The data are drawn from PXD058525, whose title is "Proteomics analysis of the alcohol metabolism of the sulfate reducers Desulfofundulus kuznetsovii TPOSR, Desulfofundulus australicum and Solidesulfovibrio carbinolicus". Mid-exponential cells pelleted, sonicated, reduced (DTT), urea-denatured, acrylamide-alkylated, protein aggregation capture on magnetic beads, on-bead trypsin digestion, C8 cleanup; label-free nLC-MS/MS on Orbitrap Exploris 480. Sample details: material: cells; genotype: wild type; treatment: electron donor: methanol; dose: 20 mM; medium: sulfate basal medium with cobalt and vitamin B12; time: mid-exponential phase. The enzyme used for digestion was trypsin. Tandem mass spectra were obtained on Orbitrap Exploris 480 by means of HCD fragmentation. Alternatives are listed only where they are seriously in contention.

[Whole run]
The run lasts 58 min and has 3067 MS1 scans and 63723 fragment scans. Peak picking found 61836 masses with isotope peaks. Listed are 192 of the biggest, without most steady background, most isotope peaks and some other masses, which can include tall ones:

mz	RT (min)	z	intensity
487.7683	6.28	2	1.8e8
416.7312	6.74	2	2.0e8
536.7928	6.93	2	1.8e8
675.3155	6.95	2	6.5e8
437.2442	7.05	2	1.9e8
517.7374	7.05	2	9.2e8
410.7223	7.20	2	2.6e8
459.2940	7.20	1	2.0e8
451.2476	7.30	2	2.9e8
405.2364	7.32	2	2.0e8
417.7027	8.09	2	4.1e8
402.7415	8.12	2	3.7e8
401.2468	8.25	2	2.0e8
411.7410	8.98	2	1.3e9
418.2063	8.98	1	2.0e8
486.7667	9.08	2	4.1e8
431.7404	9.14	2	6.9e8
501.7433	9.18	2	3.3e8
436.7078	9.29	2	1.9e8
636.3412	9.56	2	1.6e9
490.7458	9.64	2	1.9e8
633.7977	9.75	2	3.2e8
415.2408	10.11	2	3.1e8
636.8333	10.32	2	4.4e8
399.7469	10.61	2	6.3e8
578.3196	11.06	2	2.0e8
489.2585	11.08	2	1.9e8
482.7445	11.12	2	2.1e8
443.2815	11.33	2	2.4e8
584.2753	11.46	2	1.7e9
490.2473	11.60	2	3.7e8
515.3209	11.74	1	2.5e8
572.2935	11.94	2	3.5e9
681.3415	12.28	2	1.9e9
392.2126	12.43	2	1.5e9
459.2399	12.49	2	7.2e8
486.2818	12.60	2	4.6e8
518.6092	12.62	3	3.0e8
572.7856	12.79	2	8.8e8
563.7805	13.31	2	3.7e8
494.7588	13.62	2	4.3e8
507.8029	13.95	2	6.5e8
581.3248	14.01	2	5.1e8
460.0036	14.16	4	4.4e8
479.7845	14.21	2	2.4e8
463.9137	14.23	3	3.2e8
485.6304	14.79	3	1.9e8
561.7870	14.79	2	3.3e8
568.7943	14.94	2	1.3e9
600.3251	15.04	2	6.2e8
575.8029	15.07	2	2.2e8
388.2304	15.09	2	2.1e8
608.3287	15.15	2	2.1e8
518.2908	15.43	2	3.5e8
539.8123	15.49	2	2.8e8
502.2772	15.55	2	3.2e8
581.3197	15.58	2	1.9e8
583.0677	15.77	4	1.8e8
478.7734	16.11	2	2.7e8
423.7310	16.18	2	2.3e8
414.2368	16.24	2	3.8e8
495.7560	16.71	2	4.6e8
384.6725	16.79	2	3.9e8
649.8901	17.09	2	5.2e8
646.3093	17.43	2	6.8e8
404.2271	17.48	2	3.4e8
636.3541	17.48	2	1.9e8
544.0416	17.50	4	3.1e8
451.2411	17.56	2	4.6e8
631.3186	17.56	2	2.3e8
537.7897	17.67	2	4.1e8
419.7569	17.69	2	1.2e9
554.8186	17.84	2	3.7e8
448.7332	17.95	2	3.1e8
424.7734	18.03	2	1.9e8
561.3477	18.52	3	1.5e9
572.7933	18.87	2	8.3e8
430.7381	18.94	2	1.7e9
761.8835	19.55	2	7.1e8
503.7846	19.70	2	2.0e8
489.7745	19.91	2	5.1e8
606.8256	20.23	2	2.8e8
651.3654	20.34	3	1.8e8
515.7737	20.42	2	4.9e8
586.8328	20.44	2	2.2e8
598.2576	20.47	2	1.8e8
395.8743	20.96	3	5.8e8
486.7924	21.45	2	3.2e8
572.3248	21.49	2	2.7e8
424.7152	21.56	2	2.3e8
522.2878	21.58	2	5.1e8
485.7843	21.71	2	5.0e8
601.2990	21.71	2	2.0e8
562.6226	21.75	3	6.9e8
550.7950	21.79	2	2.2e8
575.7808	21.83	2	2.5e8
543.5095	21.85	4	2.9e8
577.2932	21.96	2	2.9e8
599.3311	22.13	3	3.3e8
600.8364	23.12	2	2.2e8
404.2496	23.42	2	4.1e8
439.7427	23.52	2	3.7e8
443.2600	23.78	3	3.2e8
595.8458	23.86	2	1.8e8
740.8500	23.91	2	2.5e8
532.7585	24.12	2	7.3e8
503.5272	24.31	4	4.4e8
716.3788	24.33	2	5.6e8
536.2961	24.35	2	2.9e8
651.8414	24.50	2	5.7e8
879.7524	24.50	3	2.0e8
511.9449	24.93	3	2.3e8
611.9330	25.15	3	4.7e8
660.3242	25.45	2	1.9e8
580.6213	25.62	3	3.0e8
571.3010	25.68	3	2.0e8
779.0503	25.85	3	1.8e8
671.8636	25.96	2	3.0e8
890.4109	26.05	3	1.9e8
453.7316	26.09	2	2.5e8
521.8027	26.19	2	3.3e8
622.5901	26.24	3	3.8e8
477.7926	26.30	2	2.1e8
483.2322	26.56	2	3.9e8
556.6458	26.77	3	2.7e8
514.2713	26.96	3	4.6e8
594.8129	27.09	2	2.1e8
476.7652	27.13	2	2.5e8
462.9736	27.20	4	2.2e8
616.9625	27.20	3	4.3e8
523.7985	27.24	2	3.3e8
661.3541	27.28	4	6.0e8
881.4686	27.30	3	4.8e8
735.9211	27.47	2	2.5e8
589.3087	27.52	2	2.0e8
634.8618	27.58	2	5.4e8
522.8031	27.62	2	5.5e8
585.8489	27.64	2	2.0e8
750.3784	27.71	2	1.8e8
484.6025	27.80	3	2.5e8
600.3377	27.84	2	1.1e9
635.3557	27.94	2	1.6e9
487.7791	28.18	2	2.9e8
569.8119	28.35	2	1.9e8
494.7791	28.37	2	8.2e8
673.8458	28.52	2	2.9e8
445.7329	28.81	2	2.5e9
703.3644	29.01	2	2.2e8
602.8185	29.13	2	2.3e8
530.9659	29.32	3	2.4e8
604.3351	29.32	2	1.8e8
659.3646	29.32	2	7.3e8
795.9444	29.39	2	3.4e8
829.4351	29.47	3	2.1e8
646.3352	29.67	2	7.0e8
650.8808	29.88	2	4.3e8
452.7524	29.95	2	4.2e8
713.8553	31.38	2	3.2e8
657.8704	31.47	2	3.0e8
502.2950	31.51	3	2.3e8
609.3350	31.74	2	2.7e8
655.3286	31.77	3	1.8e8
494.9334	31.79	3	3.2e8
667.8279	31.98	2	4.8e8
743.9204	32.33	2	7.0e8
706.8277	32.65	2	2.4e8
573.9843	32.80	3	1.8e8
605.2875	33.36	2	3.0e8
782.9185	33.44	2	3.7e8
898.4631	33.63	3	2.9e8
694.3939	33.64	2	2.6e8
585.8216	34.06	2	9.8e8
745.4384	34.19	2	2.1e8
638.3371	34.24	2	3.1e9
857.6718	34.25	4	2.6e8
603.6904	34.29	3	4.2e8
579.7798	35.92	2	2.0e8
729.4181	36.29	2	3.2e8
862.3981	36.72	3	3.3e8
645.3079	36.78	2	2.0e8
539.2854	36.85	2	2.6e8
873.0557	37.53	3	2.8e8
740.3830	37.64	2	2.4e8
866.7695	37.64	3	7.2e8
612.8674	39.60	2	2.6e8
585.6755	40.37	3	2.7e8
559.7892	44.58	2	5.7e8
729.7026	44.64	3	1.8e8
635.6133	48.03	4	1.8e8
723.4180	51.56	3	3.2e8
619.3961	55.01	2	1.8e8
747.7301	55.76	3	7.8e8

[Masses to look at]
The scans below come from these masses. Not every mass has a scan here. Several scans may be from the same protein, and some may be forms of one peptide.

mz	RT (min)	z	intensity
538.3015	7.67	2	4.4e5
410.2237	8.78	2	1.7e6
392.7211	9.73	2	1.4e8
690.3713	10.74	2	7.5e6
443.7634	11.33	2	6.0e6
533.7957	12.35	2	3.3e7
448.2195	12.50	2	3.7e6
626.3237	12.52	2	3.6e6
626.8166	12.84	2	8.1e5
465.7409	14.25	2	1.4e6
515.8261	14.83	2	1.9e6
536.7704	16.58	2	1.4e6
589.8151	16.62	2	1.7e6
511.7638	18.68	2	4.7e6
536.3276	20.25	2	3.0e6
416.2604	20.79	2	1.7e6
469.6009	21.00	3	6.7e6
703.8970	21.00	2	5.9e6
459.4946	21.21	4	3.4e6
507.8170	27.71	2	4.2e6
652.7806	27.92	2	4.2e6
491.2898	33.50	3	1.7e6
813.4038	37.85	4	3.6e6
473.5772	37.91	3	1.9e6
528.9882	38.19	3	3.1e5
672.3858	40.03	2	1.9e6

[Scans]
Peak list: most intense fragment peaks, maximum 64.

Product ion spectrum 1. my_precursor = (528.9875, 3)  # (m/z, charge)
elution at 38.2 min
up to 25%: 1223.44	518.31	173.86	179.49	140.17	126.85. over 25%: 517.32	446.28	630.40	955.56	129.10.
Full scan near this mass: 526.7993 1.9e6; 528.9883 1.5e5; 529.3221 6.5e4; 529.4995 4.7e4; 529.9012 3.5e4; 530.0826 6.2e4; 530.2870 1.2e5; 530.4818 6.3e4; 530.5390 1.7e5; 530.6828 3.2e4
Best match: IKTIAELGEIAASLR - uncertain, 60% / other - uncertain, 40%
Source protein: Cytidyltransferase (C3Y92_20335, A0A4V0YRF5, Solidesulfovibrio carbinolicus), if the peptide is right
Peak identities:
y5 517.32
y4 446.28
y6 630.40
b9 955.56

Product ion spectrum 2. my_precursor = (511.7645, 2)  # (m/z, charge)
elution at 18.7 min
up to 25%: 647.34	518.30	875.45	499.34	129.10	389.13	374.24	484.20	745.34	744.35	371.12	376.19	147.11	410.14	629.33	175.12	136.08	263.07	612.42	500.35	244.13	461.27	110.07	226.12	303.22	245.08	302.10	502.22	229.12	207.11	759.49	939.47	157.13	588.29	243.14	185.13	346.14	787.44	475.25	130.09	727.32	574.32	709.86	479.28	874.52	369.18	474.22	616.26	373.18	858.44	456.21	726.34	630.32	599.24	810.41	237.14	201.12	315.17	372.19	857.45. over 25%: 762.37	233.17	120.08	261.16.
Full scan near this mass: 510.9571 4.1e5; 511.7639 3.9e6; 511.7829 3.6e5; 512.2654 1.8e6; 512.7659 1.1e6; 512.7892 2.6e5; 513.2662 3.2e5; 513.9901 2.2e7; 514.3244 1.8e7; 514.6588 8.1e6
Best match: FIDEGSLNK - secure, 99%
Source protein: Cytidyltransferase (C3Y92_20335, A0A4V0YRF5, Solidesulfovibrio carbinolicus)
Peak identities:
b7 762.37
a2 233.17
imm(F) 120.08
b2 261.16
y6 647.34
y5 518.30
y8 875.45
y1-H2O 129.10
internal DEGS 389.13
y3 374.24
y7-NH3 745.34
b7-H2O 744.35
b3 376.19
y1 147.11
y6-H2O 629.33
y2-NH3 244.13
y4 461.27
internal DE 245.08
internal DEG 302.10
internal ID 229.12
y2-H2O 243.14
y1-NH3 130.09
y7-NH3 2+ 373.18
y8-NH3 858.44
y6-NH3 630.32
internal SL 201.12
y6-H2O 2+ 315.17
internal GSLN 372.19
y8-H2O 857.45
Probable second peptide in the scan: M(+15.99)DFLPVKR, 2+, precursor 511.28. Ions: y1 175.12, b2 263.07, y2 303.22, b3 410.14, y4 499.34, y5 612.42, y6 759.49, y7 874.52

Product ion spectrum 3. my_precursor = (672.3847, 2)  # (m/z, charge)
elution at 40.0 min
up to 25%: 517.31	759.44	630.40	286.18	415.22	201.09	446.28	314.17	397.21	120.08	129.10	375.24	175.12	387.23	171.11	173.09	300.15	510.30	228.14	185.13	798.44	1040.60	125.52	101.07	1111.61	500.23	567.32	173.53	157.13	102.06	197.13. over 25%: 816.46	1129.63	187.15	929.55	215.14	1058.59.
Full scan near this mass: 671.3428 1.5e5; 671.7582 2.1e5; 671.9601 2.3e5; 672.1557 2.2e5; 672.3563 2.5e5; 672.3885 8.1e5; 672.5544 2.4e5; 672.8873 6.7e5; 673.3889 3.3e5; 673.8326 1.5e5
Best match: TIAELGEIAASLR - secure, 99%
Source protein: Cytidyltransferase (C3Y92_20335, A0A4V0YRF5, Solidesulfovibrio carbinolicus)
Peak identities:
y8 816.46
y11 1129.63
a2 187.15
y9 929.55
b2 215.14
y10 1058.59
y5 517.31
y7 759.44
y6 630.40
b3 286.18
b4 415.22
internal AE 201.09
y4 446.28
internal IAE 314.17
b4-H2O 397.21
y3 375.24
y1 175.12
a4 387.23
internal LG 171.11
internal AE-CO 173.09
b5-H2O 510.30
internal IA 185.13
y11-H2O 1111.61
b6-H2O 567.32
internal IA-CO 157.13
imm(E) 102.06
b2-H2O 197.13

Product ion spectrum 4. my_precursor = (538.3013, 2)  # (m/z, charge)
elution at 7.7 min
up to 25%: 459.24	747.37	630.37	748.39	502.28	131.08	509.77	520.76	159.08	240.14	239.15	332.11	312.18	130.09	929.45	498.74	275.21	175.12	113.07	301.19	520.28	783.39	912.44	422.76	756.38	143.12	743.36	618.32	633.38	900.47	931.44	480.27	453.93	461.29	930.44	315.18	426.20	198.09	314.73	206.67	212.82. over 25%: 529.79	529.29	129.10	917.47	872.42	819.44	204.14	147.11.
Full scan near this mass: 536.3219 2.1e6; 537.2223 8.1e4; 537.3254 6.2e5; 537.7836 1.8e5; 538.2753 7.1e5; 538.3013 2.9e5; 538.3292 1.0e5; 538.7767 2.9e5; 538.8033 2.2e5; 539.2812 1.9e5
Best match: QKADTAWKK - probable, 95%
Source protein: Calcium-binding protein (C3Y92_19120, A0A4P6HQY9, Solidesulfovibrio carbinolicus)
Peak identities:
precursor-NH3 2+ 529.79
y1-H2O 129.10
y7 819.44
y1 147.11
b2-NH3 240.14
b2-H2O 239.15
y1-NH3 130.09
y2 275.21
b7-H2O 783.39
y5 633.38
y3 461.29
b4-NH3 426.20

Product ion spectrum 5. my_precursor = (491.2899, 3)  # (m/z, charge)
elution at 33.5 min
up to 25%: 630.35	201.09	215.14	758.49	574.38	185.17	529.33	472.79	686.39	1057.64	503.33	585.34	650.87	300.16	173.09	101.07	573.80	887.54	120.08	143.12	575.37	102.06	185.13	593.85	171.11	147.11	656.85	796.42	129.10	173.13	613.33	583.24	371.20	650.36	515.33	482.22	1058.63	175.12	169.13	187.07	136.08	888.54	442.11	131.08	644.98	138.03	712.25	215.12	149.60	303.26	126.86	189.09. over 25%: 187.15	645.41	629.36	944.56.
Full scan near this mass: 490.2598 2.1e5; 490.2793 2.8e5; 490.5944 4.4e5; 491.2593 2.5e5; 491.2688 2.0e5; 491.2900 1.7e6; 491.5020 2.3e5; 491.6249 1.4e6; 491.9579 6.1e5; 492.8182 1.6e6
Relative to scan 3, this peptide measures about 128.09 Da heavier. Shared peaks include that scan's b2. Shifted by that mass: scan 3's y3 to 503.33 (y4 here), y4 to 574.38 (y5 here), y5 to 645.41 (y6 here), y6 to 758.49 (y7 here), y7 to 887.54 (y8 here).
Best match: TIAELGEIAASLRK - secure, 99%
Source protein: Cytidyltransferase (C3Y92_20335, A0A4V0YRF5, Solidesulfovibrio carbinolicus)
Peak identities:
a2 187.15
y6 645.41
y12 2+ 629.36
y9 944.56
internal AE 201.09
b2 215.14
y7 758.49
y5 574.38
y10 2+ 529.33
y9 2+ 472.79
y10 1057.64
y4 503.33
y11-NH3 2+ 585.34
internal ELG 300.16
internal AE-CO 173.09
y8 887.54
internal LG-CO 143.12
imm(E) 102.06
internal IA 185.13
y11 2+ 593.85
internal LG 171.11
y1 147.11
y1-H2O 129.10
internal AELG 371.20
internal GE 187.07

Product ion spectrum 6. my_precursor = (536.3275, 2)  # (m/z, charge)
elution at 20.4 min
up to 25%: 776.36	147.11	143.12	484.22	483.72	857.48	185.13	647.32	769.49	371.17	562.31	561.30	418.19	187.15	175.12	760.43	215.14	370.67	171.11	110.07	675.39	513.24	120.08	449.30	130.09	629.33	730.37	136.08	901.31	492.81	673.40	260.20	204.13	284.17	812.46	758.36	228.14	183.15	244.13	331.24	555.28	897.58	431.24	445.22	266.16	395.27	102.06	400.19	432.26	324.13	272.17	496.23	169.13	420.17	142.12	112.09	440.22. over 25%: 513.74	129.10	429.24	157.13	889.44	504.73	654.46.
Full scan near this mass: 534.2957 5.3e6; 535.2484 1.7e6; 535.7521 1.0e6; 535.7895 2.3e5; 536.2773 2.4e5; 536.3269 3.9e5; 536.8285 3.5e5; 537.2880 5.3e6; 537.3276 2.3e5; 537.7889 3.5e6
Best match: SSKDPILALK - secure, 99%
Source protein: Cytidyltransferase (C3Y92_20335, A0A4V0YRF5, Solidesulfovibrio carbinolicus)
Peak identities:
y1-H2O 129.10
y6 654.46
y1 147.11
y7 769.49
b4 418.19
y8 2+ 449.30
y1-NH3 130.09
y9 2+ 492.81
y2 260.20
b8 812.46
y3 331.24
y8 897.58
b4-H2O 400.19
Probable second peptide in the scan: ALLESEFHK, 2+, precursor 537.29. Ions: b2 185.13, y2 284.17, y3 431.24, y5 647.32, y6 776.36, y7 889.44

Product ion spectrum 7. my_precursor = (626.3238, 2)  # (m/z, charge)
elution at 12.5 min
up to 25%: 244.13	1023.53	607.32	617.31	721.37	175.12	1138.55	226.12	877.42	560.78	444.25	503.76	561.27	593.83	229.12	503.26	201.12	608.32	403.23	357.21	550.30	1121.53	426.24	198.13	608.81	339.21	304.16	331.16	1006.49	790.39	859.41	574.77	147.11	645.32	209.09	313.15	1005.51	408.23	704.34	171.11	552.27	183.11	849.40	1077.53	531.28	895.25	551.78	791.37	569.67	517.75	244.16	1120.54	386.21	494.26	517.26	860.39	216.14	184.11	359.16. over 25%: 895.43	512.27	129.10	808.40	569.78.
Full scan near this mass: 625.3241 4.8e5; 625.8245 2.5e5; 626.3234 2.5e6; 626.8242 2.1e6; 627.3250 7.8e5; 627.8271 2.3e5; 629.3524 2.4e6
Best match: IDKSSNGFVER - secure, 99%
Source protein: Calcium-binding protein (C3Y92_19120, A0A4P6HQY9, Solidesulfovibrio carbinolicus)
Peak identities:
y8 895.43
y9 2+ 512.27
y7 808.40
y10 2+ 569.78
internal DK 244.13
y9 1023.53
y5 607.32
precursor-H2O 2+ 617.31
y6 721.37
y1 175.12
y10 1138.55
y8-H2O 877.42
y10-H2O 2+ 560.78
b4 444.25
y9-NH3 2+ 503.76
y10-NH3 2+ 561.27
b2 229.12
y9-H2O 2+ 503.26
a2 201.12
y3 403.23
b3 357.21
y4 550.30
y10-NH3 1121.53
b4-H2O 426.24
internal KS-H2O 198.13
b3-H2O 339.21
y2 304.16
internal DKS 331.16
y9-NH3 1006.49
y7-H2O 790.39
b6 645.32
internal DKS-H2O 313.15
y9-H2O 1005.51
y6-NH3 704.34
b10 1077.53
b5 531.28
y7-NH3 791.37
y10-H2O 1120.54
y3-NH3 386.21
internal KS 216.14

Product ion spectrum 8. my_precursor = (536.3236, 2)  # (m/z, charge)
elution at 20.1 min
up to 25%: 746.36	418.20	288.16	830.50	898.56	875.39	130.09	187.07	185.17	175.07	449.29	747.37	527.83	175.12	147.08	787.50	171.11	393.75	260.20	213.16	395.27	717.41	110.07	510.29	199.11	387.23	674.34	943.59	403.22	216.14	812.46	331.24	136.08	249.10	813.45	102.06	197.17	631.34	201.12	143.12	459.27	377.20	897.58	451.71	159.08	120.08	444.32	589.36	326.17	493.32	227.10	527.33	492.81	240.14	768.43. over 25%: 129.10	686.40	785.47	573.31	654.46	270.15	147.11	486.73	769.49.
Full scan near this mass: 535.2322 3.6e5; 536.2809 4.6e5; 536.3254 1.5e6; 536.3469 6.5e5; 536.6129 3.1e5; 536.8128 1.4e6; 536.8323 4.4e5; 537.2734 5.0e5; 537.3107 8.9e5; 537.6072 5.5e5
Same precursor as scan 6 and at about the same time. The peaks in common include scan 6's y1, y2, y3, y6, y7, y8, y8 2+ and y9 2+.
Best match: SSKDPILALK - probable, 90%
Source protein: Cytidyltransferase (C3Y92_20335, A0A4V0YRF5, Solidesulfovibrio carbinolicus)
Peak identities:
y1-H2O 129.10
y6 654.46
y1 147.11
y7 769.49
b4 418.20
y1-NH3 130.09
b2 175.07
y8 2+ 449.29
a2 147.08
y2 260.20
internal PILA 395.27
b8 812.46
y3 331.24
y8 897.58
y4 444.32
internal DPI 326.17
y9 2+ iso1 493.32
precursor-H2O 2+ 527.33
y9 2+ 492.81
Probable second peptide in the scan: KLIQLVTEK, 2+, precursor 536.35. Ions: y3 377.20, y5 589.36, y6 717.41, y7 830.50, y8 943.59

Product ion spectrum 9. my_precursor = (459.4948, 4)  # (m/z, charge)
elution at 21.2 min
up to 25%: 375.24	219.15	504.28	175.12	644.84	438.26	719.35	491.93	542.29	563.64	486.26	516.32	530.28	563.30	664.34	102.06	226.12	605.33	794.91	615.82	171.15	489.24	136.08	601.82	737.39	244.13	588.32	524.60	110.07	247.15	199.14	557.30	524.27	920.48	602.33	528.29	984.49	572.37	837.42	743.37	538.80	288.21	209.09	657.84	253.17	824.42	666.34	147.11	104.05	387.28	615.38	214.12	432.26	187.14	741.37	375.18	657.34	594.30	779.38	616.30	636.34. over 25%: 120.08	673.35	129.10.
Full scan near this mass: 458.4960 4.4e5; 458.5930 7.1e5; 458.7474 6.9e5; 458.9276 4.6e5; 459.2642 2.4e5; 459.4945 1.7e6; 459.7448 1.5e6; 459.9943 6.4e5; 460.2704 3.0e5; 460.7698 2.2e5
Best match: FVDKGPDRPAFTESLR - secure, 99%
Source protein: Cytidyltransferase (C3Y92_20335, A0A4V0YRF5, Solidesulfovibrio carbinolicus)
Peak identities:
imm(F) 120.08
y12 2+ 673.35
y3 375.24
a2 219.15
y4 504.28
y1 175.12
y11 2+ 644.84
y13 3+ 491.93
b10 2+ 542.29
y15 3+ iso1 563.64
y4-H2O 486.26
y14 3+ 530.28
y15 3+ 563.30
y12-H2O 2+ 664.34
imm(E) 102.06
y5 605.33
y14 2+ 794.91
b11 2+ 615.82
y13 2+ 737.39
y4-NH3 2+ 244.13
b2 247.15
y8 920.48
y9 2+ 538.80
y2 288.21
b12-NH3 2+ 657.84
b12 2+ 666.34
b7-H2O 741.37
b12-H2O 2+ 657.34
y11-NH3 2+ 636.34

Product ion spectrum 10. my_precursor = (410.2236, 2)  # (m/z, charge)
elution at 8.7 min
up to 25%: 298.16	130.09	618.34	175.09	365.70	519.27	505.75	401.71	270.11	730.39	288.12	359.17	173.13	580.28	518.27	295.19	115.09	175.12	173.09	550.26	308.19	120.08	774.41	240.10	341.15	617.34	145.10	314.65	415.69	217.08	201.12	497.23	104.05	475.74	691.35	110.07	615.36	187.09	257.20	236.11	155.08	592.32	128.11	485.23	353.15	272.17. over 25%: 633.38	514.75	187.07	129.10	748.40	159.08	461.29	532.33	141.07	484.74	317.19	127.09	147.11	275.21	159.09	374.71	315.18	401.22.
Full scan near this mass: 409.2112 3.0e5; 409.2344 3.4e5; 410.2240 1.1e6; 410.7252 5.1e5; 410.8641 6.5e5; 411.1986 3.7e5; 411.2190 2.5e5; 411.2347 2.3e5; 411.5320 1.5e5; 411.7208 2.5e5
Relative to scan 4, this peptide measures about 256.16 Da lighter. Shared peaks include that scan's y1, y2, y3 and y5.
Best match: ADTAWKK - secure, 99%
Source protein: Calcium-binding protein (C3Y92_19120, A0A4P6HQY9, Solidesulfovibrio carbinolicus)
Peak identities:
y5 633.38
b2 187.07
y1-H2O 129.10
y6 748.40
a2 159.08
y3 461.29
y4 532.33
y5 2+ 317.19
y1 147.11
y2 275.21
imm(W) 159.09
y6 2+ 374.71
internal WK 315.18
precursor-H2O 2+ 401.22
y1-NH3 130.09
y6-H2O 2+ 365.70
precursor-NH3 2+ 401.71
b3-H2O 270.11
y6-H2O 730.39
b3 288.12
internal TAW 359.17
internal TA 173.09
y5-H2O 2+ 308.19
b4-H2O 341.15
internal TA-CO 145.10
internal DT 217.08
y5-H2O 615.36
y2-H2O 257.20
internal TA-H2O 155.08

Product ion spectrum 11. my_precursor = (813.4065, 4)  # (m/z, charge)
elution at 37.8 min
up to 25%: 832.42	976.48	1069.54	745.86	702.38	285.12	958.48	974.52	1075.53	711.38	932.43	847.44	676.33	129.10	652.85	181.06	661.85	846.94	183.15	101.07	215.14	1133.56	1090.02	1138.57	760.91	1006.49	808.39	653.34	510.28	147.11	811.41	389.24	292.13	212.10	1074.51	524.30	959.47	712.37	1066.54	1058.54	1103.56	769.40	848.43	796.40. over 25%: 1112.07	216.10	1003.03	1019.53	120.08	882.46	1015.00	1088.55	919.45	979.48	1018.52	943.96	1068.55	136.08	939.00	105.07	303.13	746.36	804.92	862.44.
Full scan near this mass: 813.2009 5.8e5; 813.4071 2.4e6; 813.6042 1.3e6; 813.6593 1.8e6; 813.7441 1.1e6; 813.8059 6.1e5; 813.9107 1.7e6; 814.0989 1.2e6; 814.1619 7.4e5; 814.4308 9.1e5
Best match: QTYINIDQVFAAYDANGDGKITKEEFTAK - probable, 90%
Source protein: Calcium-binding protein (C3Y92_19120, A0A4P6HQY9, Solidesulfovibrio carbinolicus)
Peak identities:
imm(F) 120.08
y19 2+ 1015.00
y20 2+ 1088.55
y18 2+ 979.48
y17 2+ 943.96
imm(Y) 136.08
y15 2+ 804.92
y16 2+ 862.44
b8 976.48
b8-H2O 958.48
b9 1075.53
y1-H2O 129.10
a1 101.07
y19-NH3 2+ 1006.49
y18 3+ 653.34
y1 147.11
b2-H2O 212.10
b8-NH3 959.47
y13 2+ 712.37
b9-NH3 1058.54
y14 2+ 769.40
b7 848.43
y15-NH3 2+ 796.40
Probable second peptide in the scan: KEGILHAVAQMGSVVSGVTEAAER, 3+, precursor 813.76. Ions: y6 676.33, y8 832.42, y9 919.45, y10 1018.52

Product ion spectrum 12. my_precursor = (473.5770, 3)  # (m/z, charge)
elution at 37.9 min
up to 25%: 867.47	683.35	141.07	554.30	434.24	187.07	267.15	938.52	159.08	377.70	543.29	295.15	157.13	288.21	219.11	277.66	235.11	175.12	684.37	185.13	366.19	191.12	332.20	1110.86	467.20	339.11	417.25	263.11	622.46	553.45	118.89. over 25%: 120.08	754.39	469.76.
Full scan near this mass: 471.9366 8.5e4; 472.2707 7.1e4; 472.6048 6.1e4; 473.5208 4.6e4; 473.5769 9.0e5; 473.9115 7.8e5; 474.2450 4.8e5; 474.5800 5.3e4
Best match: ADFFALAEHELR - secure, 99%
Source protein: Cytidyltransferase (C3Y92_20335, A0A4V0YRF5, Solidesulfovibrio carbinolicus)
Peak identities:
imm(F) 120.08
y6 754.39
y8 2+ 469.76
y7 867.47
y5 683.35
y4 554.30
y7 2+ 434.24
b2 187.07
internal FF-CO 267.15
y8 938.52
a2 159.08
y6 2+ 377.70
y9 2+ 543.29
internal FF 295.15
internal AL-CO 157.13
y2 288.21
internal FA 219.11
y4 2+ 277.66
internal DF-CO 235.11
y1 175.12
internal AL 185.13
internal FA-CO 191.12
internal FAL 332.20
y3 417.25
internal DF 263.11

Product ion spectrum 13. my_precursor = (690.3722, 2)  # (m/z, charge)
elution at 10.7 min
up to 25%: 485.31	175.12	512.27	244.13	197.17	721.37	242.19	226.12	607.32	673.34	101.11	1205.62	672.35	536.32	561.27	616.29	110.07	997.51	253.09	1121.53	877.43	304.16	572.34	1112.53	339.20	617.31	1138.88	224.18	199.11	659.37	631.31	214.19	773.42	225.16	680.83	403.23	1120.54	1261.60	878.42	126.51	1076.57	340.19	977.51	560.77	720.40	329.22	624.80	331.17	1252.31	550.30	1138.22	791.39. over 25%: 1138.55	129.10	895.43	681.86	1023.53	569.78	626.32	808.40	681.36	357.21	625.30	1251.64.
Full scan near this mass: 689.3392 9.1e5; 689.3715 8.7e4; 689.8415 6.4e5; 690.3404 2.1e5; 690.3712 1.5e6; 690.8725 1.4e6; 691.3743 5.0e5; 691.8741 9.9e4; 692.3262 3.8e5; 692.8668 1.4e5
Against scan 7, this peptide measures about 128.10 Da heavier. Shared peaks include scan 7's y5, y6, y7, y8, y9, y9 2+, y10 and y10 2+. Shifted by that mass: scan 7's b2 to 357.21 (b3 here), b3 to 485.31 (b4 here), b4 to 572.34 (b5 here), b5 to 659.37 (b6 here), b6 to 773.42 (b7 here).
Best match: KIDKSSNGFVER - secure, 99%
Source protein: Calcium-binding protein (C3Y92_19120, A0A4P6HQY9, Solidesulfovibrio carbinolicus)
Peak identities:
y10 1138.55
y8 895.43
precursor-NH3 2+ 681.86
y9 1023.53
y10 2+ 569.78
y11 2+ 626.32
y7 808.40
precursor-H2O 2+ 681.36
b3 357.21
y11 1251.64
b4 485.31
y1 175.12
y9 2+ 512.27
internal DK 244.13
y6 721.37
b2 242.19
y5 607.32
a1 101.11
b11 1205.62
y10-NH3 2+ 561.27
y10-NH3 1121.53
y8-H2O 877.43
y2 304.16
b5 572.34
b3-H2O 339.20
y11-H2O 2+ 617.31
b2-H2O 224.18
b6 659.37
a2 214.19
b7 773.42
b2-NH3 225.16
y3 403.23
y10-H2O 1120.54
b10 1076.57
b3-NH3 340.19
b9 977.51
y10-H2O 2+ 560.77
a3 329.22
internal DKS 331.17
y4 550.30

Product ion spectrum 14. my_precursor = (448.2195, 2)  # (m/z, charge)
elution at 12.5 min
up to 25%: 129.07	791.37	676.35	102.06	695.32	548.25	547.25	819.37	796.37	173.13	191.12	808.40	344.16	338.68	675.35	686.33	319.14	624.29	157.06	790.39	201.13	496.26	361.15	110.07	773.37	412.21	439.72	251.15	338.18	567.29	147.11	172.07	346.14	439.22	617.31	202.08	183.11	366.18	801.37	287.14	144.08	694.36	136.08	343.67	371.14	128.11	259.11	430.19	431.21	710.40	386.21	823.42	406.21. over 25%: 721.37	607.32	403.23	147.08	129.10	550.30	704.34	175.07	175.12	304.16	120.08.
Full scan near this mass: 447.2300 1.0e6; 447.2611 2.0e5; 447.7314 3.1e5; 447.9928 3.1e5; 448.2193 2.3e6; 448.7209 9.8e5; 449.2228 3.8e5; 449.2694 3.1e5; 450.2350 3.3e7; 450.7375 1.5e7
Relative to scan 7, this peptide measures about 356.21 Da lighter. Shared peaks include scan 7's y1, y2, y3, y4, y5, y6 and y7. Shifted by that mass: that scan's b5 to 175.07 (b2 here).
Best match: SSNGFVER - secure, 99%
Source protein: Calcium-binding protein (C3Y92_19120, A0A4P6HQY9, Solidesulfovibrio carbinolicus)
Peak identities:
y6 721.37
y5 607.32
y3 403.23
a2 147.08
y4 550.30
y6-NH3 704.34
b2 175.07
y1 175.12
y2 304.16
imm(F) 120.08
y7-NH3 791.37
imm(E) 102.06
y7 808.40
internal NGF 319.14
b2-H2O 157.06
y7-H2O 790.39
internal NG 172.07
b4 346.14
internal SN 202.08
y2-NH3 287.14
internal NG-CO 144.08
y3-NH3 386.21

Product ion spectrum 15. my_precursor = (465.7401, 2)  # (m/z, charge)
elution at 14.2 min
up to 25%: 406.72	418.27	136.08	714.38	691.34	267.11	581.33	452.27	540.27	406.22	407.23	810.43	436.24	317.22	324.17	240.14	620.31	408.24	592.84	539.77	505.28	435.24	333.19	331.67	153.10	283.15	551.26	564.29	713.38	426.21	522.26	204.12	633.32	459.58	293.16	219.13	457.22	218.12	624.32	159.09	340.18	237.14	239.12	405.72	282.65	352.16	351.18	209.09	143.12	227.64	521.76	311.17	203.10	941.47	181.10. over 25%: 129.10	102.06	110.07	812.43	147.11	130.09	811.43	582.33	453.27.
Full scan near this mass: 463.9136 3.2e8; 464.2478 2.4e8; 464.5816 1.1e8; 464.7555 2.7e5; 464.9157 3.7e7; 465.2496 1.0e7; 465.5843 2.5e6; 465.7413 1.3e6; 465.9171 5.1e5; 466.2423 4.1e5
Best match: (-17.03)-QKADTAWK - secure, 99%
Source protein: Calcium-binding protein (C3Y92_19120, A0A4P6HQY9, Solidesulfovibrio carbinolicus)
Peak identities:
y1-H2O 129.10
y1 147.11
y1-NH3 130.09
y6 691.34
b2 240.14
y5 620.31
y4 505.28
y2 333.19
b4 426.21
b3-H2O 293.16
precursor-NH3 2+ 457.22
imm(W) 159.09
b3 311.17

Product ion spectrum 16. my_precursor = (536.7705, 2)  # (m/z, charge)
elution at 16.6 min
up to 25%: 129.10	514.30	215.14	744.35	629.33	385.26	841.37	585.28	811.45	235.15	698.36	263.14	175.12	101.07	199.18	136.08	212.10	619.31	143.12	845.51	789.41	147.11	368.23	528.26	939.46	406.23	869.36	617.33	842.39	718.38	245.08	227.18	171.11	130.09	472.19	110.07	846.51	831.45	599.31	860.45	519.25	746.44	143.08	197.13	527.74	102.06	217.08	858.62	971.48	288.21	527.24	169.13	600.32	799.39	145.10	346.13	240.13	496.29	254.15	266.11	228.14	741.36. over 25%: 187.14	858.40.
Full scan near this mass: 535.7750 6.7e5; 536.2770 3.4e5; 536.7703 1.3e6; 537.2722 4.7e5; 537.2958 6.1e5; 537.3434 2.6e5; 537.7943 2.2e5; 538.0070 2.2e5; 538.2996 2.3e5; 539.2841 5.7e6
Best match: TLNDDEPLR - secure, 99%
Source protein: Calcium-binding protein (C3Y92_19120, A0A4P6HQY9, Solidesulfovibrio carbinolicus)
Peak identities:
a2 187.14
y7 858.40
y4 514.30
b2 215.14
y6 744.35
y5 629.33
y3 385.26
y7-NH3 841.37
y1 175.12
y3-NH3 368.23
precursor-NH3 2+ 528.26
internal DE 245.08
b2-H2O 197.13
imm(E) 102.06
internal DE-CO 217.08
y8 971.48
y2 288.21
y4-H2O 496.29
internal LN 228.14

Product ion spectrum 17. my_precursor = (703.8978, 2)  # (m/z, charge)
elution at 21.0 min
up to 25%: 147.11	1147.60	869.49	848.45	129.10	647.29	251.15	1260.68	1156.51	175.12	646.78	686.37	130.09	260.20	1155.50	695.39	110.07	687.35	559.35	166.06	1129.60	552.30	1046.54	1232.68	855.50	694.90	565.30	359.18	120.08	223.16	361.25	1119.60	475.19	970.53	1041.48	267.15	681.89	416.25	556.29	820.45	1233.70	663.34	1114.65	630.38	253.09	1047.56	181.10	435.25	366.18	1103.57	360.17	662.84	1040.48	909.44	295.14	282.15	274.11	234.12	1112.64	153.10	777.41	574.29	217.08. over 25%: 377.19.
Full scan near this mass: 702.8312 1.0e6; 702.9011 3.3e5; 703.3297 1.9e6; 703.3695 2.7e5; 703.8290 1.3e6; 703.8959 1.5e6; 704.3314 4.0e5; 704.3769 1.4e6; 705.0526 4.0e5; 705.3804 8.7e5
Best match: FFTRPQAPTTLK - secure, 99%
Source protein: Cytidyltransferase (C3Y92_20335, A0A4V0YRF5, Solidesulfovibrio carbinolicus)
Peak identities:
y1 147.11
b10 1147.60
b7 848.45
y1-H2O 129.10
b11 1260.68
y1-NH3 130.09
y2 260.20
precursor-NH3 2+ 695.39
y5 559.35
b10-H2O 1129.60
b4 552.30
b9 1046.54
a11 1232.68
y8 855.50
precursor-H2O 2+ 694.90
b10-H2O 2+ 565.30
imm(F) 120.08
y3 361.25
a10 1119.60
a2 267.15
a7 820.45
y6 630.38
b2 295.14
y10 1112.64
b6 777.41
b10 2+ 574.29

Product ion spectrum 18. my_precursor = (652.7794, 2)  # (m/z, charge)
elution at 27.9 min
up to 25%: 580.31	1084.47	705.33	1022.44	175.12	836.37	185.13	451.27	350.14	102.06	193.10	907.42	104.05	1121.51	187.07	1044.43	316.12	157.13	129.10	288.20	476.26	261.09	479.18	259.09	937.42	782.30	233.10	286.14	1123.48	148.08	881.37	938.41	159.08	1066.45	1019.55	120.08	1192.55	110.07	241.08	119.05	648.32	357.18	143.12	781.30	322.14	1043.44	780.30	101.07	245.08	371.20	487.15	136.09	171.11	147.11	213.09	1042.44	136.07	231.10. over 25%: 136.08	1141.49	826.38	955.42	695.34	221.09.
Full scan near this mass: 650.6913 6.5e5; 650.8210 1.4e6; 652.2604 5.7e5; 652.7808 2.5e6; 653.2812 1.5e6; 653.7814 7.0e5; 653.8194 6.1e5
Best match: YGEEMDEYLR - secure, 99%
Source protein: Cytidyltransferase (C3Y92_20335, A0A4V0YRF5, Solidesulfovibrio carbinolicus)
Peak identities:
imm(Y) 136.08
y9 1141.49
y6 826.38
y7 955.42
y5 695.34
b2 221.09
y4 580.31
y8 1084.47
y1 175.12
y3 451.27
b3 350.14
imm(E) 102.06
a2 193.10
imm(M) 104.05
internal GE 187.07
internal GEE 316.12
y2 288.20
internal EM 261.09
b4 479.18
internal EE 259.09
y7-H2O 937.42
internal EM-CO 233.10
y9-H2O 1123.48
internal GE-CO 159.08
y8-H2O 1066.45
internal EE-H2O 241.08
a3 322.14
internal DE 245.08
internal EE-CO 231.10
Probable second peptide in the scan: IAVDAMGGDFGPR, 2+, precursor 653.32. Ions: b2 185.13, y4 476.26, y6 648.32, y7 705.33, y8 836.37, y9 907.42, y10 1022.44, y11 1121.51, y12 1192.55

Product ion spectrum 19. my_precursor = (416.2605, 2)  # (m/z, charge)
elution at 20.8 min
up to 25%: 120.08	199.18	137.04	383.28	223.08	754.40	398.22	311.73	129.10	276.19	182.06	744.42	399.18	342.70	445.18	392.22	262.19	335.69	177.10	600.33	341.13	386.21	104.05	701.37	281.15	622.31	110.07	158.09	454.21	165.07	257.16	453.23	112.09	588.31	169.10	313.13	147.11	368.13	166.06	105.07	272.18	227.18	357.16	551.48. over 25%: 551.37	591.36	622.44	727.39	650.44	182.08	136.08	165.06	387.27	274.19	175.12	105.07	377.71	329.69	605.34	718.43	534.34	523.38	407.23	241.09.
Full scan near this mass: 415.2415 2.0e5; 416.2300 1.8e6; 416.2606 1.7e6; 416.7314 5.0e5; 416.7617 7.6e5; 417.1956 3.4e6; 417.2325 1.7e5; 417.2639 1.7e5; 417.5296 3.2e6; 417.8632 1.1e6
Best match: IIRPAVY - probable, 95%
Source protein: Cytidyltransferase (C3Y92_20335, A0A4V0YRF5, Solidesulfovibrio carbinolicus)
Peak identities:
b5 551.37
a6 622.44
b6 650.44
y1 182.08
imm(Y) 136.08
y5 605.34
y6 718.43
b5-NH3 534.34
a5 523.38
a2 199.18
b3 383.28
b5 2+ 276.19
y2 281.15
imm(R-NH3) 112.09
y5-NH3 588.31
b2 227.18

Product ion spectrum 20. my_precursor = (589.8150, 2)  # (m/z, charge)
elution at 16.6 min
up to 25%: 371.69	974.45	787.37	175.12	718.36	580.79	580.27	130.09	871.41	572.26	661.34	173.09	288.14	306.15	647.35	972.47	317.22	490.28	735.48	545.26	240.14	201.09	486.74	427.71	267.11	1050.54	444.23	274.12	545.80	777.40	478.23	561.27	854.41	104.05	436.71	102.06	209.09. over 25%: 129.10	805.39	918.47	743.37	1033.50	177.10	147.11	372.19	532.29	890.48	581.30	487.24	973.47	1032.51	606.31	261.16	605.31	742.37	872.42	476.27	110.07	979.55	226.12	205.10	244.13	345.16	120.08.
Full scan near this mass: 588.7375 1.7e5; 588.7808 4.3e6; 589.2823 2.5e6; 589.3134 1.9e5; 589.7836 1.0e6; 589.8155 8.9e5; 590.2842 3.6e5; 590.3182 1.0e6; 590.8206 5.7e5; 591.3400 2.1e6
Compared with scan 2, the neutral mass is about 156.10 Da heavier. The peaks in common include that scan's y1 and y6. Shifted by that mass: scan 2's b3 to 532.29 (b4 here), b7 to 918.47 (b8 here).
Best match: RFIDEGSLNK - secure, 99%
Source protein: Cytidyltransferase (C3Y92_20335, A0A4V0YRF5, Solidesulfovibrio carbinolicus)
Peak identities:
y1-H2O 129.10
b7 805.39
b8 918.47
y1 147.11
internal GSLN 372.19
b4 532.29
a8 890.48
precursor-NH3 2+ 581.30
b9 1032.51
y2 261.16
y2-NH3 244.13
imm(F) 120.08
b7-H2O 787.37
b6 718.36
y1-NH3 130.09
b5 661.34
y6 647.35
a7 777.40
imm(E) 102.06
Probable second peptide in the scan: GFTEHEGIMR, 2+, precursor 588.78. Ions: y1 175.12, b2 205.10, y4 476.27, y5 605.31, y6 742.37, y7 871.41

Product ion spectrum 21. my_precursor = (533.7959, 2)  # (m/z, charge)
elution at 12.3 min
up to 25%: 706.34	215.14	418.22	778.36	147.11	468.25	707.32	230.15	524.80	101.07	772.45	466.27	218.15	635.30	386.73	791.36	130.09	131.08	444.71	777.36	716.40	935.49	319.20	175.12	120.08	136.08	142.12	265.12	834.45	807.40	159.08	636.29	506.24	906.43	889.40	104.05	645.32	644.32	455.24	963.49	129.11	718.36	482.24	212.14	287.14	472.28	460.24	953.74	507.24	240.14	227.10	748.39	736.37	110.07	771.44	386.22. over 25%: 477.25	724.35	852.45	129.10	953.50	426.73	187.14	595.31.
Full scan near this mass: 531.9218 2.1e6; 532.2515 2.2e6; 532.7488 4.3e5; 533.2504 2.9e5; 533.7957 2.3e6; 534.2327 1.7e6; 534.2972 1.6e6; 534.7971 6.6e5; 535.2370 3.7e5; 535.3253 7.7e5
Best match: ITKEEFTAK - secure, 99%
Source protein: Calcium-binding protein (C3Y92_19120, A0A4P6HQY9, Solidesulfovibrio carbinolicus)
Peak identities:
y8 2+ 477.25
y6 724.35
y7 852.45
y1-H2O 129.10
y8 953.50
y7 2+ 426.73
a2 187.14
y5 595.31
y6-H2O 706.34
b2 215.14
y7-NH3 2+ 418.22
y1 147.11
y8-H2O 2+ 468.25
y6-NH3 707.32
internal TK 230.15
y4 466.27
y2 218.15
y1-NH3 130.09
y8-H2O 935.49
y3 319.20
imm(F) 120.08
y7-H2O 834.45
internal TK-H2O 212.14
b4 472.28
b6 748.39

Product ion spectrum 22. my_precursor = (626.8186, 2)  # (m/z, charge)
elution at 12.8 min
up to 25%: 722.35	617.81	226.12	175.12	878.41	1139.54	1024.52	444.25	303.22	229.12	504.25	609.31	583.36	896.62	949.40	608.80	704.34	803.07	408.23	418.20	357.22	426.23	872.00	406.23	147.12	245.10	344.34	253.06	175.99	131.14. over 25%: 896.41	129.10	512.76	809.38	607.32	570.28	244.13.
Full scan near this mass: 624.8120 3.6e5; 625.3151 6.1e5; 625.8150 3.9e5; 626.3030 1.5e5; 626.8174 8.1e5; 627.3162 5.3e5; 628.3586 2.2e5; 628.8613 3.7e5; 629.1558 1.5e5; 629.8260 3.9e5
Against scan 7, the neutral mass is about 0.99 Da heavier. Recurring here: that scan's b2, b3, b4, y1 and y5. Shifted by that mass, divided by the ion's charge: that scan's y6 to 722.35, y7 to 809.38, y8 to 896.41, y9 to 1024.52, y9 2+ to 512.76.
Best match: IDKSSN(+0.98)GFVER - secure, 98%
Source protein: Calcium-binding protein (C3Y92_19120, A0A4P6HQY9, Solidesulfovibrio carbinolicus)
Peak identities:
y8 896.41
y9 2+ 512.76
y7 809.38
y5 607.32
y10 2+ 570.28
internal DK 244.13
y6 722.35
precursor-H2O 2+ 617.81
y1 175.12
y8-H2O 878.41
y10 1139.54
y9 1024.52
b4 444.25
b2 229.12
y9-NH3 2+ 504.25
y6-H2O 704.34
b3 357.22
b4-H2O 426.23

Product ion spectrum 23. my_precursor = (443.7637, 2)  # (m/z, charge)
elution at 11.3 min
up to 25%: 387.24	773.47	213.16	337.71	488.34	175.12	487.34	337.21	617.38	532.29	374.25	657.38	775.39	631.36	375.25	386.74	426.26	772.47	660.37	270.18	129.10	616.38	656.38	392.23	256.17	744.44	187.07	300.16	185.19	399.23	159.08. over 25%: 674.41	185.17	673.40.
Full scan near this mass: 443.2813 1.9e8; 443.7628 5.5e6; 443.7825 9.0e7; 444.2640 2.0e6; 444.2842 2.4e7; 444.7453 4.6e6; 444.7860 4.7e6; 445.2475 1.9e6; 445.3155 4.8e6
Best match: AALVTQGAR - probable, 90%
Source protein: Cytidyltransferase (C3Y92_20335, A0A4V0YRF5, Solidesulfovibrio carbinolicus)
Peak identities:
y1 175.12
y5 532.29
y6 631.36
b3 256.17
y7 744.44
Probable second peptide in the scan: LVGEIAKR, 2+, precursor 443.28. Ions: b2 213.16, b3 270.18, y3 374.25, b4 399.23, y4 487.34, y5 616.38, y6 673.40, y7 772.47

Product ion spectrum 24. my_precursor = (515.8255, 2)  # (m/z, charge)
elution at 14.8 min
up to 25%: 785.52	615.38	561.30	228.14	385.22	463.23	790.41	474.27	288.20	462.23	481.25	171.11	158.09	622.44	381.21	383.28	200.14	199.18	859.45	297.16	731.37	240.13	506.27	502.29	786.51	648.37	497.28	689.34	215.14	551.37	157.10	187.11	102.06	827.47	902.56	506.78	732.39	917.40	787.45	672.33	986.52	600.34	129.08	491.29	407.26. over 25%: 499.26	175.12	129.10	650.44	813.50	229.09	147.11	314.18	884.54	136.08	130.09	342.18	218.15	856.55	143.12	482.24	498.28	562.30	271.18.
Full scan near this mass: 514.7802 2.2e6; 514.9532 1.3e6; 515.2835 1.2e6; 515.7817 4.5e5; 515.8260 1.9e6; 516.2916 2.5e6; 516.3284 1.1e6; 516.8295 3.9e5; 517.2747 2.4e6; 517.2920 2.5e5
Against scan 19, the neutral mass is about 199.13 Da heavier. Shared peaks include scan 19's b3, b5 and b6. Shifted by that mass: scan 19's y1 to 381.21 (y3 here).
Best match: IIRPAVYAK - probable, 85% / other - outside chance, 15%
Source protein: Cytidyltransferase (C3Y92_20335, A0A4V0YRF5, Solidesulfovibrio carbinolicus)
Peak identities:
y1-H2O 129.10
b6 650.44
b7 813.50
y1 147.11
b8 884.54
imm(Y) 136.08
y1-NH3 130.09
y2 218.15
a8 856.55
a6 622.44
y3 381.21
b3 383.28
y2-H2O 200.14
a2 199.18
y6 648.37
b5 551.37
y7-NH3 787.45

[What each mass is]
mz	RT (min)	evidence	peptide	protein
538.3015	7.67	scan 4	QKADTAWKK	Calcium-binding protein (A0A4P6HQY9)
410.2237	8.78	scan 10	ADTAWKK	Calcium-binding protein (A0A4P6HQY9)
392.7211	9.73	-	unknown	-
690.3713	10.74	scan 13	KIDKSSNGFVER	Calcium-binding protein (A0A4P6HQY9)
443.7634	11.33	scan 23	AALVTQGAR	Cytidyltransferase (A0A4V0YRF5)
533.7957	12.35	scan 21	ITKEEFTAK	Calcium-binding protein (A0A4P6HQY9)
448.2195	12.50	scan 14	SSNGFVER	Calcium-binding protein (A0A4P6HQY9)
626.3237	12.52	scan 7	IDKSSNGFVER	Calcium-binding protein (A0A4P6HQY9)
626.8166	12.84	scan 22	IDKSSN(+0.98)GFVER	Calcium-binding protein (A0A4P6HQY9)
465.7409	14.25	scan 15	(-17.03)-QKADTAWK	Calcium-binding protein (A0A4P6HQY9)
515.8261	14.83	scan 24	IIRPAVYAK	Cytidyltransferase (A0A4V0YRF5)
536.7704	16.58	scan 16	TLNDDEPLR	Calcium-binding protein (A0A4P6HQY9)
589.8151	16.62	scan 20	RFIDEGSLNK	Cytidyltransferase (A0A4V0YRF5)
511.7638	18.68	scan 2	FIDEGSLNK	Cytidyltransferase (A0A4V0YRF5)
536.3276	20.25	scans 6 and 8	SSKDPILALK	Cytidyltransferase (A0A4V0YRF5)
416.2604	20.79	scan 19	IIRPAVY	Cytidyltransferase (A0A4V0YRF5)
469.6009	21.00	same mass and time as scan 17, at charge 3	FFTRPQAPTTLK	Cytidyltransferase (A0A4V0YRF5)
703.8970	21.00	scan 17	FFTRPQAPTTLK	Cytidyltransferase (A0A4V0YRF5)
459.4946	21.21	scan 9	FVDKGPDRPAFTESLR	Cytidyltransferase (A0A4V0YRF5)
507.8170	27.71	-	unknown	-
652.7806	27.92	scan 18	YGEEMDEYLR	Cytidyltransferase (A0A4V0YRF5)
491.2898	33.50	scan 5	TIAELGEIAASLRK	Cytidyltransferase (A0A4V0YRF5)
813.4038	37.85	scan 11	QTYINIDQVFAAYDANGDGKITKEEFTAK	Calcium-binding protein (A0A4P6HQY9)
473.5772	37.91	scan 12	ADFFALAEHELR	Cytidyltransferase (A0A4V0YRF5)
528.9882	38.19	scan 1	IKTIAELGEIAASLR (uncertain)	Cytidyltransferase (A0A4V0YRF5), if the peptide is right
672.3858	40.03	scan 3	TIAELGEIAASLR	Cytidyltransferase (A0A4V0YRF5)

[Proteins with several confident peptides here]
- Scans 2, 3, 5, 6, 8, 9, 12, 17, 18, 19, 20, 23 and 24: 12 peptides of Cytidyltransferase (C3Y92_20335, A0A4V0YRF5, Solidesulfovibrio carbinolicus). These scans cover residues 10-23, 65-80, 107-115, 165-174, 217-226, 279-290, 292-301, 382-393 and 418-426 of its 509 residues. Scan 1 may belong here too.
- Scans 4, 7, 10, 11, 13, 14, 15, 16, 21 and 22: 9 peptides of Calcium-binding protein (C3Y92_19120, A0A4P6HQY9, Solidesulfovibrio carbinolicus). These scans cover residues 31-59 and 64-92 of its 104 residues.